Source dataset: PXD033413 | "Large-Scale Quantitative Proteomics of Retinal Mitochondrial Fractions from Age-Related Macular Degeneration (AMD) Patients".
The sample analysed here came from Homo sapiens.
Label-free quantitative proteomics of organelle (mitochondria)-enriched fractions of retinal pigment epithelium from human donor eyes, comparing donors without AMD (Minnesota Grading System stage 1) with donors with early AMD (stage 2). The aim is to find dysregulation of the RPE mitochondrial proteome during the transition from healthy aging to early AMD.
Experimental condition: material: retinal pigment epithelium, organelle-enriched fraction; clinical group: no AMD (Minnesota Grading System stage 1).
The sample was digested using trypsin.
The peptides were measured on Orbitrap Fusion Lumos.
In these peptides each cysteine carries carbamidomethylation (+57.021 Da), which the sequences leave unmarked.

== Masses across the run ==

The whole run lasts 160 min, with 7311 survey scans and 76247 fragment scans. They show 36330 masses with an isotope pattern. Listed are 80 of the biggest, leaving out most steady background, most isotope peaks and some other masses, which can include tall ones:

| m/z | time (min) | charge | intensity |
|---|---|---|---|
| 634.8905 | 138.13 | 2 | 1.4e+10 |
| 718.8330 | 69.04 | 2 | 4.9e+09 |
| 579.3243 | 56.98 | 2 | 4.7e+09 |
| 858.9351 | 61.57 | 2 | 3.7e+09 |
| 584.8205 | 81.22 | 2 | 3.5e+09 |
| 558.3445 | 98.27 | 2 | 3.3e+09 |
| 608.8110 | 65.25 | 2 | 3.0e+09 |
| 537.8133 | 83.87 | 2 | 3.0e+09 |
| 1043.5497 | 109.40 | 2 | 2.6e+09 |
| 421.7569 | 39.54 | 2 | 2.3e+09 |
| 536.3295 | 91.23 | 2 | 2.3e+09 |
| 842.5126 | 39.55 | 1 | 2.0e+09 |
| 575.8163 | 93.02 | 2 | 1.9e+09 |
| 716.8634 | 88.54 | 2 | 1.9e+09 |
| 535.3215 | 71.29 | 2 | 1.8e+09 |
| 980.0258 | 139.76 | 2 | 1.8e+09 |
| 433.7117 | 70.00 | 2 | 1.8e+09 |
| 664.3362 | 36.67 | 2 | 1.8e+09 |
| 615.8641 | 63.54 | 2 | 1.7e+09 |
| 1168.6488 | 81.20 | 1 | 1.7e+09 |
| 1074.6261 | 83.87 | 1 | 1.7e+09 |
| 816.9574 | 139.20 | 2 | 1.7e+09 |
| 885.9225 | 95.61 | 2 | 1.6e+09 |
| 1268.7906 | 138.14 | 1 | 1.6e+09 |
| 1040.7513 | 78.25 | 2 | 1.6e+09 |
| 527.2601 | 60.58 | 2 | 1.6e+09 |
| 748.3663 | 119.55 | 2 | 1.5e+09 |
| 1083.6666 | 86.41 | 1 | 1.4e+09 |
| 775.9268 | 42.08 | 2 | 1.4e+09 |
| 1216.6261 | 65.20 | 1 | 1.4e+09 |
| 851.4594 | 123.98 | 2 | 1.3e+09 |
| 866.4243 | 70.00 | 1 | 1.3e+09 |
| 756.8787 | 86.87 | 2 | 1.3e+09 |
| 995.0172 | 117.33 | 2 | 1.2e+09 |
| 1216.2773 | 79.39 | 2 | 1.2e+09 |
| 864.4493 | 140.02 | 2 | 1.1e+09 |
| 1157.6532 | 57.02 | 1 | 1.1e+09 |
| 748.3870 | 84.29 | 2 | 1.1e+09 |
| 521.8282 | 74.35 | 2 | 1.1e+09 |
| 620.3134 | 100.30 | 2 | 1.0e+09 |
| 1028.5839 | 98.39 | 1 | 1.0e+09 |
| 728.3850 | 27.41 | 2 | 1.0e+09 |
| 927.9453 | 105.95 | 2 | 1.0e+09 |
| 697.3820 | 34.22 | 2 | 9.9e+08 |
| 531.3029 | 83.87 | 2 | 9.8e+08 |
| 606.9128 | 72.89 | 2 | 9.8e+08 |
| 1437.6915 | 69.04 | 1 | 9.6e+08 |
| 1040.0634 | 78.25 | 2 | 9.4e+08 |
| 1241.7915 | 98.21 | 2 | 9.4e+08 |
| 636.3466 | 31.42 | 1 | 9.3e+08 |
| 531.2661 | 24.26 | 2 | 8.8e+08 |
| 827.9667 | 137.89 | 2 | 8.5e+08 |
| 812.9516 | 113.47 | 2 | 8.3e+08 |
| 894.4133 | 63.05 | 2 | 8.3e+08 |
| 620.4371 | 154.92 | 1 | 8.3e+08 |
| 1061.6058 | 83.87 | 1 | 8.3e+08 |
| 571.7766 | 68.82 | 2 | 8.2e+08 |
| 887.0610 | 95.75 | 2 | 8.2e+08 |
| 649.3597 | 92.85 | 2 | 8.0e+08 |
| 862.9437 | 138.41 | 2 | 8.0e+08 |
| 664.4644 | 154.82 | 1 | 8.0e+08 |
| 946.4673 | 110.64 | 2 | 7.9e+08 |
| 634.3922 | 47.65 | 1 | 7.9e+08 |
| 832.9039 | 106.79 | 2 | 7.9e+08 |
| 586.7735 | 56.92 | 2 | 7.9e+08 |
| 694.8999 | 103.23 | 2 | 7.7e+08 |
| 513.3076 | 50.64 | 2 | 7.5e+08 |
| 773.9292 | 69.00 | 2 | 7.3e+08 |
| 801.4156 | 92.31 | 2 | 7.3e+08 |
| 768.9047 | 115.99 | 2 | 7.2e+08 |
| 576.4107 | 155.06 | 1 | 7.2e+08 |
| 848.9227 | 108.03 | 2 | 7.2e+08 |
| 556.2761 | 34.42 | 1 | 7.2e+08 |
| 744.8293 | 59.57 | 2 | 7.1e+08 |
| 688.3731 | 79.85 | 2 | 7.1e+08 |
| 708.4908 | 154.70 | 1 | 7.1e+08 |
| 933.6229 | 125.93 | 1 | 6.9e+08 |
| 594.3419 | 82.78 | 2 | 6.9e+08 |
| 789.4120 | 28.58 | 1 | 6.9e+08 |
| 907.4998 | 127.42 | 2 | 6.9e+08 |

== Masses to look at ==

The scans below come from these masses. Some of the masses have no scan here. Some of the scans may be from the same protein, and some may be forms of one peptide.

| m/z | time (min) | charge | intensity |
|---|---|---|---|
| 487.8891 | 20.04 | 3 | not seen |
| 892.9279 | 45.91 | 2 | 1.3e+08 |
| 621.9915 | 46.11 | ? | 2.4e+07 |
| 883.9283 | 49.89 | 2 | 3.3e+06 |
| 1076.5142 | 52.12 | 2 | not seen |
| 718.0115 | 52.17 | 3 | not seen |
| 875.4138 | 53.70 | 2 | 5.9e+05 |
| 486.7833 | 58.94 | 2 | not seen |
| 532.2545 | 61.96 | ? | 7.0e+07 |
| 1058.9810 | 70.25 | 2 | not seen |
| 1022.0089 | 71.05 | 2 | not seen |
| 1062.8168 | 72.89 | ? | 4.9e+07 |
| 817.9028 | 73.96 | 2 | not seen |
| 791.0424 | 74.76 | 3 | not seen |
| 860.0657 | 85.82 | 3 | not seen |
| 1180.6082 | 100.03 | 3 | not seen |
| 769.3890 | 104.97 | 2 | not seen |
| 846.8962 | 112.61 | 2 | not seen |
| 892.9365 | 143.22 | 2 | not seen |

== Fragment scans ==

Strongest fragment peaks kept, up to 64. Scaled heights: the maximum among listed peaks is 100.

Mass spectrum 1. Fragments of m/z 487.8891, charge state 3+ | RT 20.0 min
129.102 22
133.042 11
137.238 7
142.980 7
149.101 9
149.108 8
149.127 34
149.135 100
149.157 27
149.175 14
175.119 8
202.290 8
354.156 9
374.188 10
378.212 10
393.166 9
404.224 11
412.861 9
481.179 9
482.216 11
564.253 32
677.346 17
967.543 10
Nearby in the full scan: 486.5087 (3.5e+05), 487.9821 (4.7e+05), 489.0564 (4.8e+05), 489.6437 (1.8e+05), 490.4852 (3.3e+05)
Best candidate: CTKEEHLCTQR
How sure: good
What each peak is:
a(1)+	133.042
y(1)+	175.119
b(6)++	393.166
y(3)+	404.224
precursor-NH3+++	482.216
y(4)+	564.253
y(5)+	677.346

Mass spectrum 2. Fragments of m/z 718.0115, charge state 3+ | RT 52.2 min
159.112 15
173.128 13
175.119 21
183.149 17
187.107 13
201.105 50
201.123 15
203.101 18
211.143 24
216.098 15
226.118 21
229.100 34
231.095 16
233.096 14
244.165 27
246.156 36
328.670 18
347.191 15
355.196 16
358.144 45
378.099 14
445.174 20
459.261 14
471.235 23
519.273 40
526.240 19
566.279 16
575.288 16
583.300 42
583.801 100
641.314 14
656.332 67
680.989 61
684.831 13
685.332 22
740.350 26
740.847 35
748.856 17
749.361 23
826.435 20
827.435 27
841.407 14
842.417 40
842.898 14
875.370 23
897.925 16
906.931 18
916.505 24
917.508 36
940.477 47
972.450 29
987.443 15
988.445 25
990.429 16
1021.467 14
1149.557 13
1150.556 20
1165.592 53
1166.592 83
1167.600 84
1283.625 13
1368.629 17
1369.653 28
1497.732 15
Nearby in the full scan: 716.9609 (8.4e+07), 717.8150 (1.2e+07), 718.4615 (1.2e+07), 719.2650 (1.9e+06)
Best candidate: IPMESVQSDPQNGIHCIAR
How sure: firm
What each peak is:
y(1)+	175.119
a(2)+	183.149
b(2)+	211.143
y(2)+	246.156
y(5)++	328.670
PME internal	358.144
PMES internal	445.174
y(4)+	519.273
y(10)++	583.300
y(5)+	656.332
y(7)+	826.435
y(15)++	841.407
y(8)+	940.477
b(9)+	987.443
y(10)+	1165.592

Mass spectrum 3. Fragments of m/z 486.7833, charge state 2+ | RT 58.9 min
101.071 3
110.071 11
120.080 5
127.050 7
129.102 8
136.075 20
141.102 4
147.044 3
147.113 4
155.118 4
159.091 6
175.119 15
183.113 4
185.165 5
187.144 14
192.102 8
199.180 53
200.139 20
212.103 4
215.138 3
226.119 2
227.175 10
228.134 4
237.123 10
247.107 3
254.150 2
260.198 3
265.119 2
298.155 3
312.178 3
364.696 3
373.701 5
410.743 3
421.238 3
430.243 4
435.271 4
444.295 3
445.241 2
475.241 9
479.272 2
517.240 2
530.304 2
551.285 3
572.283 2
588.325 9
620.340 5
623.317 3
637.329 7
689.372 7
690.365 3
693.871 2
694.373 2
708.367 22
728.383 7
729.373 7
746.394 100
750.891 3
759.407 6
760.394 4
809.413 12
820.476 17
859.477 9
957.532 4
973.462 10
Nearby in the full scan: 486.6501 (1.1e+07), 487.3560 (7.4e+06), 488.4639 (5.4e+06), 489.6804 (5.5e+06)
Best candidate: LIGTLYHR
How sure: firm
What each peak is:
imm(H)	110.071
imm(Y)	136.075
y(1)+	175.119
TL-CO internal	187.144
a(2)+	199.180
TL internal	215.138
b(2)+	227.175
y(2)+	312.178
y(6)-H2O++	364.696
y(6)++	373.701
y(7)-H2O++	421.238
y(7)++	430.243
y(3)+	475.241
y(4)+	588.325
y(5)+	689.372
y(6)-H2O+	728.383
y(6)-NH3+	729.373
y(6)+	746.394
y(7)+	859.477

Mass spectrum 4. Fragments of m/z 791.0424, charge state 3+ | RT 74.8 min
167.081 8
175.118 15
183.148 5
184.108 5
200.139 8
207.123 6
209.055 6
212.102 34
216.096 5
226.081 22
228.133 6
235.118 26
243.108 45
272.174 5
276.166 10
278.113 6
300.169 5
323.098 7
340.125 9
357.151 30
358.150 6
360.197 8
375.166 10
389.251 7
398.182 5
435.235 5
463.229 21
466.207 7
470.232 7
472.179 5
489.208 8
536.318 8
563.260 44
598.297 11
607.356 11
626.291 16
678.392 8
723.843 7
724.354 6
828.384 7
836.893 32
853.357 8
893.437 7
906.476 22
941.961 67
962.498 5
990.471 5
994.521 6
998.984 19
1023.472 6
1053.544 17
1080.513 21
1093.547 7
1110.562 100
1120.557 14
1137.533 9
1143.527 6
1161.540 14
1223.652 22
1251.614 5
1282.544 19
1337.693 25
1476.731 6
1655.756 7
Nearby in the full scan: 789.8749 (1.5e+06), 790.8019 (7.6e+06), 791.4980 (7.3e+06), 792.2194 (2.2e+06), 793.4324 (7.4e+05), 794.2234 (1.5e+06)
Best candidate: PNYNPLPEERPGGFAWGEGQR
How sure: firm
What each peak is:
y(1)+	175.118
a(2)+	184.108
b(2)+	212.102
b(3)-H2O+	357.151
y(3)+	360.197
b(3)+	375.166
b(4)-NH3+	472.179
b(4)+	489.208
y(13)++	723.843
y(15)-NH3++	828.384
y(15)++	836.893
y(16)++	893.437
y(18)-NH3++	990.471
y(18)++	998.984
y(19)++	1080.513
y(20)++	1137.533
y(11)-H2O+	1143.527
y(11)+	1161.540
y(15)-NH3+	1655.756

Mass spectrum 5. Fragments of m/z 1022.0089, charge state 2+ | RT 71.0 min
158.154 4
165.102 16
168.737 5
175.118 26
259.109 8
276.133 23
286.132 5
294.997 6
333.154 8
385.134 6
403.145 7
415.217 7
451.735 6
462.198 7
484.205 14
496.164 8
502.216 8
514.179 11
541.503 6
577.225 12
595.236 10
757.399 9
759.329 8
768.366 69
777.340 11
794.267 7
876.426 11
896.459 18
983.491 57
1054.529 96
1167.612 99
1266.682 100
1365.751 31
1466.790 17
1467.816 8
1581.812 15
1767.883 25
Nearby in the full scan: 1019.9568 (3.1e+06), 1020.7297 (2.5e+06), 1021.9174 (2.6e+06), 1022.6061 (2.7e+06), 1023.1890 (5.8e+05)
Best candidate: FQGEDTVVIASKPYAFDR
How sure: firm
What each peak is:
y(1)+	175.118
b(2)-NH3+	259.109
b(2)+	276.133
b(3)+	333.154
GEDT internal	403.145
DTVV internal	415.217
b(4)+	462.198
b(5)+	577.225
b(7)-H2O+	759.329
y(6)+	768.366
b(7)+	777.340
y(7)+	896.459
y(8)+	983.491
y(9)+	1054.529
y(10)+	1167.612
y(11)+	1266.682
y(12)+	1365.751
y(13)+	1466.790
y(14)+	1581.812
y(16)+	1767.883

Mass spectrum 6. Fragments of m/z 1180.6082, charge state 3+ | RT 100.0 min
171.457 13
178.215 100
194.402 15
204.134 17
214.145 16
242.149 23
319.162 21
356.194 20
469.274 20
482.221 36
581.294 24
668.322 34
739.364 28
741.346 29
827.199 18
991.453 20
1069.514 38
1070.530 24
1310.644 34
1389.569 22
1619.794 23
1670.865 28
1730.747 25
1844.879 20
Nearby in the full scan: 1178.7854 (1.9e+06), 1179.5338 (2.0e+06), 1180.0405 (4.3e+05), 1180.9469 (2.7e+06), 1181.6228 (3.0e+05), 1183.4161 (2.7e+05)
Best candidate: IQNILSEKPTVTTVYANNGSVLQGSSVASVYDGK
How sure: good
What each peak is:
y(2)+	204.134
b(2)+	242.149
y(3)+	319.162
b(3)+	356.194
b(4)+	469.274
y(4)+	482.221
y(5)+	581.294
y(6)+	668.322
y(7)+	739.364
y(11)+	1069.514
y(13)+	1310.644

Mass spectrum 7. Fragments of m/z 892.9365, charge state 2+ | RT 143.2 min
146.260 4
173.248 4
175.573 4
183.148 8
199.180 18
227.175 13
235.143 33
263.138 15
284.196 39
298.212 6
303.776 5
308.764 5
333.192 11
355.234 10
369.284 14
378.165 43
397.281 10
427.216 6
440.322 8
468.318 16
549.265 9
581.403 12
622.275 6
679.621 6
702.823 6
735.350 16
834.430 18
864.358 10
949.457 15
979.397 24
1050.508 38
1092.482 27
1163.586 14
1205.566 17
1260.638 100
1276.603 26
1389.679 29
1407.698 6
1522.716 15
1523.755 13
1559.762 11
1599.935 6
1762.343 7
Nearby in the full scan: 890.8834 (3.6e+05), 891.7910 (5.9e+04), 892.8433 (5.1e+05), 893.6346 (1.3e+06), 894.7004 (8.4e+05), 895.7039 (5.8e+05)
Best candidate: YVDFPITDVLQMMGR
How sure: firm
What each peak is:
a(2)+	235.143
b(2)+	263.138
b(3)+	378.165
PITD internal	427.216
b(5)+	622.275
y(6)+	735.350
y(7)+	834.430
y(8)+	949.457
b(9)+	1050.508
b(10)+	1163.586
y(11)+	1260.638
y(12)-H2O+	1389.679
y(12)+	1407.698
y(13)+	1522.716

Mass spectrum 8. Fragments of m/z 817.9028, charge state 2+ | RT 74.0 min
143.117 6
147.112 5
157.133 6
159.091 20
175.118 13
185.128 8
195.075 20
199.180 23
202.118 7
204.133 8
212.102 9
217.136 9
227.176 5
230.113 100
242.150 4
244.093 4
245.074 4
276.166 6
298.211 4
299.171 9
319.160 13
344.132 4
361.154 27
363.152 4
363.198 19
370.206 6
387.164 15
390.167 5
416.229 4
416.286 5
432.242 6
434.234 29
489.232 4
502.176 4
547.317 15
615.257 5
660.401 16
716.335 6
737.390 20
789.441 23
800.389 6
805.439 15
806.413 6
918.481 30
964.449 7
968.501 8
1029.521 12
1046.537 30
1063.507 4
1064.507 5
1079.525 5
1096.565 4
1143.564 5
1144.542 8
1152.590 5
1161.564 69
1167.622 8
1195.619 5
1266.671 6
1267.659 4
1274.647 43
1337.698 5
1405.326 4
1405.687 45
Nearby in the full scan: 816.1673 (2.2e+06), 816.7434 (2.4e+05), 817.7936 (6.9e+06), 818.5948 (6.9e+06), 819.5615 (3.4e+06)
Best candidate: TQMLDQEELLASTR
How sure: firm
What each peak is:
LA-CO internal	157.133
y(1)+	175.118
LA internal	185.128
LL-CO internal	199.180
a(2)+	202.118
b(2)-H2O+	212.102
LL internal	227.176
b(2)+	230.113
DQ internal	244.093
y(2)+	276.166
LLA internal	298.211
b(3)-NH3+	344.132
b(3)+	361.154
y(3)+	363.198
y(4)-H2O+	416.229
y(4)+	434.234
DQEE internal	502.176
y(5)+	547.317
y(6)+	660.401
y(7)+	789.441
y(8)+	918.481
y(9)-NH3+	1029.521
y(9)+	1046.537
y(10)-H2O+	1143.564
y(10)-NH3+	1144.542
y(10)+	1161.564
y(11)+	1274.647
y(12)+	1405.687

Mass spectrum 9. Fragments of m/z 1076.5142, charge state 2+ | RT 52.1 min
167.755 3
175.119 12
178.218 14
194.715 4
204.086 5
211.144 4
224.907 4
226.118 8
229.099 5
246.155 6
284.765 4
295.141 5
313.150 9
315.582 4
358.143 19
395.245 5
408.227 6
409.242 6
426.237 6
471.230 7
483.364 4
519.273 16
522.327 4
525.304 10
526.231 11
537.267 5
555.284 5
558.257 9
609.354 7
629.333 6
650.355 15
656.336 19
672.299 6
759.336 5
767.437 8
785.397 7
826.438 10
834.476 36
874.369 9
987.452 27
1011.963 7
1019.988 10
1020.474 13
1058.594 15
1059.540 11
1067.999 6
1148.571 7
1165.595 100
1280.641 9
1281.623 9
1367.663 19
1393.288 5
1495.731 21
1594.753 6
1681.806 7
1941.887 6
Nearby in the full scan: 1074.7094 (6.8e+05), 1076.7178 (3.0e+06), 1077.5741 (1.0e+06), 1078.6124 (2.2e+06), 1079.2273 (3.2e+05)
Same neutral mass as scan 2, at another charge and at about the same time. Recurring here: that scan's b(2)+, b(9)+, y(1)+, y(2)+, y(4)+, y(5)+, y(7)+ and y(10)+.
Best candidate: IPMESVQSDPQNGIHCIAR
How sure: firm
What each peak is:
y(1)+	175.119
b(2)+	211.144
PQ internal	226.118
y(2)+	246.155
PME internal	358.143
b(4)+	471.230
y(4)+	519.273
b(5)+	558.257
y(5)+	656.336
b(7)+	785.397
y(7)+	826.438
b(9)+	987.452
y(18)++	1019.988
precursor-NH3++	1067.999
y(10)-NH3+	1148.571
y(10)+	1165.595
y(11)+	1280.641
y(12)+	1367.663
y(13)+	1495.731
y(14)+	1594.753
y(15)+	1681.806
y(17)+	1941.887

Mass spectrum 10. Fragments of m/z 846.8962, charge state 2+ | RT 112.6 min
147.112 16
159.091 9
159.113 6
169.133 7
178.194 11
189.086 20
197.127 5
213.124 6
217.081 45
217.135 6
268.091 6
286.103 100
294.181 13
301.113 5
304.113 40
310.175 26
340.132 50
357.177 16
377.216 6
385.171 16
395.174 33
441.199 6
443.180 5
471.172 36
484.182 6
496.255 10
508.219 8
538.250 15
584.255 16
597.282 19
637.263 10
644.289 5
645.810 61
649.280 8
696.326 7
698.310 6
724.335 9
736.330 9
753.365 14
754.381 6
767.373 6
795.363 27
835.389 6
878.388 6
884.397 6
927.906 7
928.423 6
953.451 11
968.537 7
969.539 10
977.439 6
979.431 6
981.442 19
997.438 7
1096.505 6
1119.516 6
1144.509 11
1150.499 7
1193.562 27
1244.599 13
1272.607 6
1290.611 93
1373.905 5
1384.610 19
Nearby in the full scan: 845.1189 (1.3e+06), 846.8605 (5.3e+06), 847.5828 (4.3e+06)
Best candidate: SESVPPVT[Formyl]DWAWYK
How sure: good
What each peak is:
y(1)+	147.112
imm(W)	159.091
VP-CO internal	169.133
a(2)+	189.086
VP internal	197.127
b(2)+	217.081
b(3)-H2O+	286.103
VPP internal	294.181
b(3)+	304.113
y(2)+	310.175
b(4)-H2O+	385.171
PVT[Formyl]D internal	441.199
y(3)+	496.255
PPVT[Formyl]D internal	538.250
b(6)+	597.282
y(10)++	645.810
PVT[Formyl]DWA internal	698.310
y(5)+	753.365
y(7)-H2O+	979.431
y(7)+	997.438
y(8)+	1096.505
y(9)+	1193.562
y(10)-H2O+	1272.607
y(10)+	1290.611

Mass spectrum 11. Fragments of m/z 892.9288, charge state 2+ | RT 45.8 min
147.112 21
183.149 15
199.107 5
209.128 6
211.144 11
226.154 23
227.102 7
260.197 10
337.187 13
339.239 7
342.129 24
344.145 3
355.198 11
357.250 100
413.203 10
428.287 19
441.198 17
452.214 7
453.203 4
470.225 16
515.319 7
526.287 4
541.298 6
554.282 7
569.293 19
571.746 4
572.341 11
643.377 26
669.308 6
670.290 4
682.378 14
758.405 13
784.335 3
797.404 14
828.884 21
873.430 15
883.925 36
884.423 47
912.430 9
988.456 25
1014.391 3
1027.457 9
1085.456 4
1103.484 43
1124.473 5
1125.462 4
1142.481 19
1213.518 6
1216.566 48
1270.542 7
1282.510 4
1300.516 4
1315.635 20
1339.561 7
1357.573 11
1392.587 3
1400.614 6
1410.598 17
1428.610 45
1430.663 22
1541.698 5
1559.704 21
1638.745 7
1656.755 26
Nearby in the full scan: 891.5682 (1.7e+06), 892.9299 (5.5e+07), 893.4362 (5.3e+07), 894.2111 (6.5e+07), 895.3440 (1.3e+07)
Best candidate: KPEDVLDDDDAGSAPLK
How sure: firm
What each peak is:
y(1)+	147.112
PL-CO internal	183.149
PE-CO internal	199.107
b(2)-NH3+	209.128
PL internal	211.144
b(2)+	226.154
PE internal	227.102
y(2)+	260.197
b(3)-H2O+	337.187
y(3)-H2O+	339.239
PED internal	342.129
EDV internal	344.145
b(3)+	355.198
y(3)+	357.250
y(4)+	428.287
PEDV internal	441.198
b(4)-H2O+	452.214
b(4)+	470.225
y(5)+	515.319
a(5)+	541.298
PEDVL internal	554.282
b(5)+	569.293
b(10)++	571.746
y(6)+	572.341
y(7)+	643.377
PEDVLD internal	669.308
b(13)-H2O++	670.290
b(6)+	682.378
y(8)+	758.405
b(7)+	797.404
y(16)++	828.884
y(9)+	873.430
precursor-H2O++	883.925
precursor-NH3++	884.423
b(8)+	912.430
y(10)+	988.456
b(9)+	1027.457
y(11)+	1103.484
b(10)-H2O+	1124.473
b(10)-NH3+	1125.462
b(10)+	1142.481
b(11)+	1213.518
y(12)+	1216.566
b(12)+	1270.542
y(13)+	1315.635
b(13)-H2O+	1339.561
b(13)+	1357.573
a(14)+	1400.614
b(14)-H2O+	1410.598
b(14)+	1428.610
y(14)+	1430.663
y(15)-H2O+	1541.698
y(15)+	1559.704
b(16)+	1638.745
y(16)+	1656.755

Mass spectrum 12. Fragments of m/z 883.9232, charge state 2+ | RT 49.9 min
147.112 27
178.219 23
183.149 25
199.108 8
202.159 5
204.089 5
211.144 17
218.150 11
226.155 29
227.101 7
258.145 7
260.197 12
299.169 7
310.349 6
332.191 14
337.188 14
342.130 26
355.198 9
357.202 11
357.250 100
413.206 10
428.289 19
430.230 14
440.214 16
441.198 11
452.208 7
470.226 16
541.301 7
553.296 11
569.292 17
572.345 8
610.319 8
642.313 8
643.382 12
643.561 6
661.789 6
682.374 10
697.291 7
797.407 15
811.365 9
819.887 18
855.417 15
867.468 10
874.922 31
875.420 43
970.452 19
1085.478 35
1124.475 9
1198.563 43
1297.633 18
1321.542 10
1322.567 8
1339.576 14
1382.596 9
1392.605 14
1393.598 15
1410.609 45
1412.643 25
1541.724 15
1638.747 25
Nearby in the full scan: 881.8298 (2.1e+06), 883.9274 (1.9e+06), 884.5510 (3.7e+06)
Best candidate: KPEDVLDDD[Dehydrated]DAGSAPLK
How sure: tentative
Other possibilities: KPEDVLDDDD[Dehydrated]AGSAPLK (tentative)
What each peak is (first sequence):
y(1)+	147.112
PL-CO internal	183.149
PE-CO internal	199.108
PL internal	211.144
b(2)+	226.155
PE internal	227.101
y(2)+	260.197
b(3)-H2O+	337.188
PED internal	342.130
b(3)+	355.198
y(3)+	357.250
y(4)+	428.289
PEDV internal	441.198
b(4)-H2O+	452.208
b(4)+	470.226
a(5)+	541.301
b(5)+	569.292
y(6)+	572.345
y(7)+	643.382
b(6)+	682.374
b(14)-NH3++	697.291
b(7)+	797.407
y(16)-NH3++	811.365
y(16)++	819.887
y(9)+	855.417
precursor-H2O++	874.922
precursor-NH3++	875.420
y(10)+	970.452
y(11)+	1085.478
b(10)+	1124.475
y(12)+	1198.563
y(13)+	1297.633
b(13)-H2O+	1321.542
b(13)+	1339.576
b(14)-H2O+	1392.605
b(14)-NH3+	1393.598
b(14)+	1410.609
y(14)+	1412.643
y(15)+	1541.724
y(16)+	1638.747

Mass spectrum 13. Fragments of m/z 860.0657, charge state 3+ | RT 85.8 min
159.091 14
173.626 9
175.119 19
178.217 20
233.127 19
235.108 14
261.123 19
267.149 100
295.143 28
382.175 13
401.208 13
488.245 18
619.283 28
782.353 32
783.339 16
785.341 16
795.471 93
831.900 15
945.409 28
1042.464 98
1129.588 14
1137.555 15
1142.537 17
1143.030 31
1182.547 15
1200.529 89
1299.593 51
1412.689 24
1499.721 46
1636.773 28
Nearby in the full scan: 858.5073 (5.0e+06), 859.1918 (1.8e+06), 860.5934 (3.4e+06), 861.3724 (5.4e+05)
Best candidate: FFSSETTAAHSLVGTPYYMSPER
How sure: firm
What each peak is:
y(1)+	175.119
PY-CO internal	233.127
FS internal	235.108
PY internal	261.123
a(2)+	267.149
b(2)+	295.143
b(3)+	382.175
y(3)+	401.208
y(4)+	488.245
y(5)+	619.283
y(6)+	782.353
y(7)+	945.409
y(8)+	1042.464
y(21)++	1142.537
y(21)++ isotope	1143.030
y(10)-H2O+	1182.547
y(10)+	1200.529
y(11)+	1299.593
y(12)+	1412.689
y(13)+	1499.721
y(14)+	1636.773

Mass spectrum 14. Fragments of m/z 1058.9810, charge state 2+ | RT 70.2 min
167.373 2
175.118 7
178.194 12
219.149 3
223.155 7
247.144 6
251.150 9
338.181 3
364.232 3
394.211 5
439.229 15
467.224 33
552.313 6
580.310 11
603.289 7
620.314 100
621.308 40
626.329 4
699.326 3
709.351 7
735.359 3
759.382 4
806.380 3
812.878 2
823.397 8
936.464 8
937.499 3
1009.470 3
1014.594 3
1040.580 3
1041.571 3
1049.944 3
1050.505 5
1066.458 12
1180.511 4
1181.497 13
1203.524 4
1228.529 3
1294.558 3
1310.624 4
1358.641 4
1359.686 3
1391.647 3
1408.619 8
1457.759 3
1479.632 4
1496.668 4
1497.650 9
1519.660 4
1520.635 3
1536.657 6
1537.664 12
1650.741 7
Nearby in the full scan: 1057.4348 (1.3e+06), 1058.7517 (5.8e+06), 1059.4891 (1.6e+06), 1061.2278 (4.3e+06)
Best candidate: SELHIENLN[Deamidated]MEADPGQYR
How sure: firm
What each peak is:
y(1)+	175.118
LH-CO internal	223.155
LH internal	251.150
y(2)+	338.181
LHI internal	364.232
a(4)+	439.229
b(4)+	467.224
a(5)+	552.313
b(5)+	580.310
y(5)-NH3+	603.289
y(5)+	620.314
b(6)+	709.351
y(7)+	806.380
b(7)+	823.397
b(8)+	936.464
y(9)+	1066.458
y(10)+	1181.497
y(11)+	1294.558
y(12)+	1408.619
b(13)-H2O+	1479.632
b(13)+	1497.650
y(13)-H2O+	1519.660
y(13)-NH3+	1520.635
y(13)+	1537.664
y(14)+	1650.741

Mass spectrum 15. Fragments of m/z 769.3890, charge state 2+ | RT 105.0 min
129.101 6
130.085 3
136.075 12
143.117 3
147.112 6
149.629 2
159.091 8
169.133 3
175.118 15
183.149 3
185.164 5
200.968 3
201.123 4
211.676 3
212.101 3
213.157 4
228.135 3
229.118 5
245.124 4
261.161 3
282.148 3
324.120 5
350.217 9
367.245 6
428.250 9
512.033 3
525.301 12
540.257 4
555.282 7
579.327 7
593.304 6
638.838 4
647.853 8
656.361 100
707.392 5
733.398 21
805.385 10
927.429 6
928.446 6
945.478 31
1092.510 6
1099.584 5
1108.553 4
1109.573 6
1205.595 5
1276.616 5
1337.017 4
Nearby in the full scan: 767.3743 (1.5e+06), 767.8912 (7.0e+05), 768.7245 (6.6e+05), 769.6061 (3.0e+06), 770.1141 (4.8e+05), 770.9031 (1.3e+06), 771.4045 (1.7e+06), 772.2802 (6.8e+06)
Best candidate: [Gln->pyro-Glu]-QDPLRPDTWLASR
How sure: firm
What each peak is:
imm(W)	159.091
y(1)+	175.118
y(2)-NH3+	245.124
b(3)+	324.120
PLR internal	367.245
PLRPD internal	579.327
b(5)+	593.304
y(11)-NH3++	647.853
y(11)++	656.361
y(6)+	733.398
b(7)+	805.385
y(8)-NH3+	928.446
y(8)+	945.478
b(9)+	1092.510
b(10)+	1205.595

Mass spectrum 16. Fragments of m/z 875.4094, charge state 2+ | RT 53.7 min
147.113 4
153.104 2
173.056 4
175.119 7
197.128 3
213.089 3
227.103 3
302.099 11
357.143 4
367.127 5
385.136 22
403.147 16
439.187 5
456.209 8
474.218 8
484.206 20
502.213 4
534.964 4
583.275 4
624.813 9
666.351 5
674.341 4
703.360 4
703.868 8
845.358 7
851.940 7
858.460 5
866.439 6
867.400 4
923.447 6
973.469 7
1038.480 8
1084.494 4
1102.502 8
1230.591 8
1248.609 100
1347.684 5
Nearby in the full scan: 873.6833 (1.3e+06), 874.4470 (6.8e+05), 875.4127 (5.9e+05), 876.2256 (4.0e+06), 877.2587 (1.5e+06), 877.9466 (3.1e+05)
Best candidate: N[Deamidated]GETVPIDEQFDKEK
How sure: firm
What each peak is:
y(1)+	147.113
b(2)+	173.056
VP internal	197.128
b(3)+	302.099
b(4)-H2O+	385.136
b(4)+	403.147
a(5)+	474.218
b(5)-H2O+	484.206
b(5)+	502.213
PIDEQ internal	583.275
y(10)++	624.813
y(5)+	666.351
y(11)++	674.341
y(7)+	923.447
y(8)+	1038.480
b(10)+	1084.494
y(10)-H2O+	1230.591
y(10)+	1248.609
y(11)+	1347.684

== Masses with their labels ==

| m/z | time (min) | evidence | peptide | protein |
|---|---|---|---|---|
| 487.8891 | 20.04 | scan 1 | CTKEEHLCTQR | TPM3 |
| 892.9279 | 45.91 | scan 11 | KPEDVLDDDDAGSAPLK | BSG |
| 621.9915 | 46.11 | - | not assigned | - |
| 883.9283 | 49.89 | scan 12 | KPEDVLDDD[Dehydrated]DAGSAPLK (site uncertain) | BSG |
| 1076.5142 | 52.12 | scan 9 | IPMESVQSDPQNGIHCIAR | SLC4A5 |
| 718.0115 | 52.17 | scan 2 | IPMESVQSDPQNGIHCIAR | SLC4A5 |
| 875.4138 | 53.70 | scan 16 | N[Deamidated]GETVPIDEQFDKEK | KIF5B |
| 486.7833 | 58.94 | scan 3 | LIGTLYHR | PON2 |
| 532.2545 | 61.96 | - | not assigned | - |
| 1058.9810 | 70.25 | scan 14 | SELHIENLN[Deamidated]MEADPGQYR | BSG |
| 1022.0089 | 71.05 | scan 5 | FQGEDTVVIASKPYAFDR | KIF5B |
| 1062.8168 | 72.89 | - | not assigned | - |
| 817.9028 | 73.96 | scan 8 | TQMLDQEELLASTR | KIF5B |
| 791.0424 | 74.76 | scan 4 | PNYNPLPEERPGGFAWGEGQR | DERL2 |
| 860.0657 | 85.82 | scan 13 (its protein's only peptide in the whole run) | FFSSETTAAHSLVGTPYYMSPER | NEK6 (rests on one peptide) |
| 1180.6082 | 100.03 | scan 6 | IQNILSEKPTVTTVYANNGSVLQGSSVASVYDGK | PON2 |
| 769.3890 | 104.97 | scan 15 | [Gln->pyro-Glu]-QDPLRPDTWLASR | TMEM129 |
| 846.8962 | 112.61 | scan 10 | SESVPPVT[Formyl]DWAWYK | BSG |
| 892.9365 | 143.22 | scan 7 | YVDFPITDVLQMMGR | ASCC3 |

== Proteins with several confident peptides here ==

- Scans 3 and 6: 2 peptides of Serum paraoxonase/arylesterase 2 (PON2, Q15165). These scans cover residues 306-339 and 341-348 of its 354 residues.
- Scans 5, 8 and 16: 3 peptides of Kinesin-1 heavy chain (KIF5B, P33176). These scans cover residues 33-50, 370-384 and 451-464 of its 963 residues.
- Scans 10, 11, 12 and 14: 3 peptides of Basigin (BSG, P35613). These scans cover residues 244-257, 283-300 and 350-366 of its 385 residues.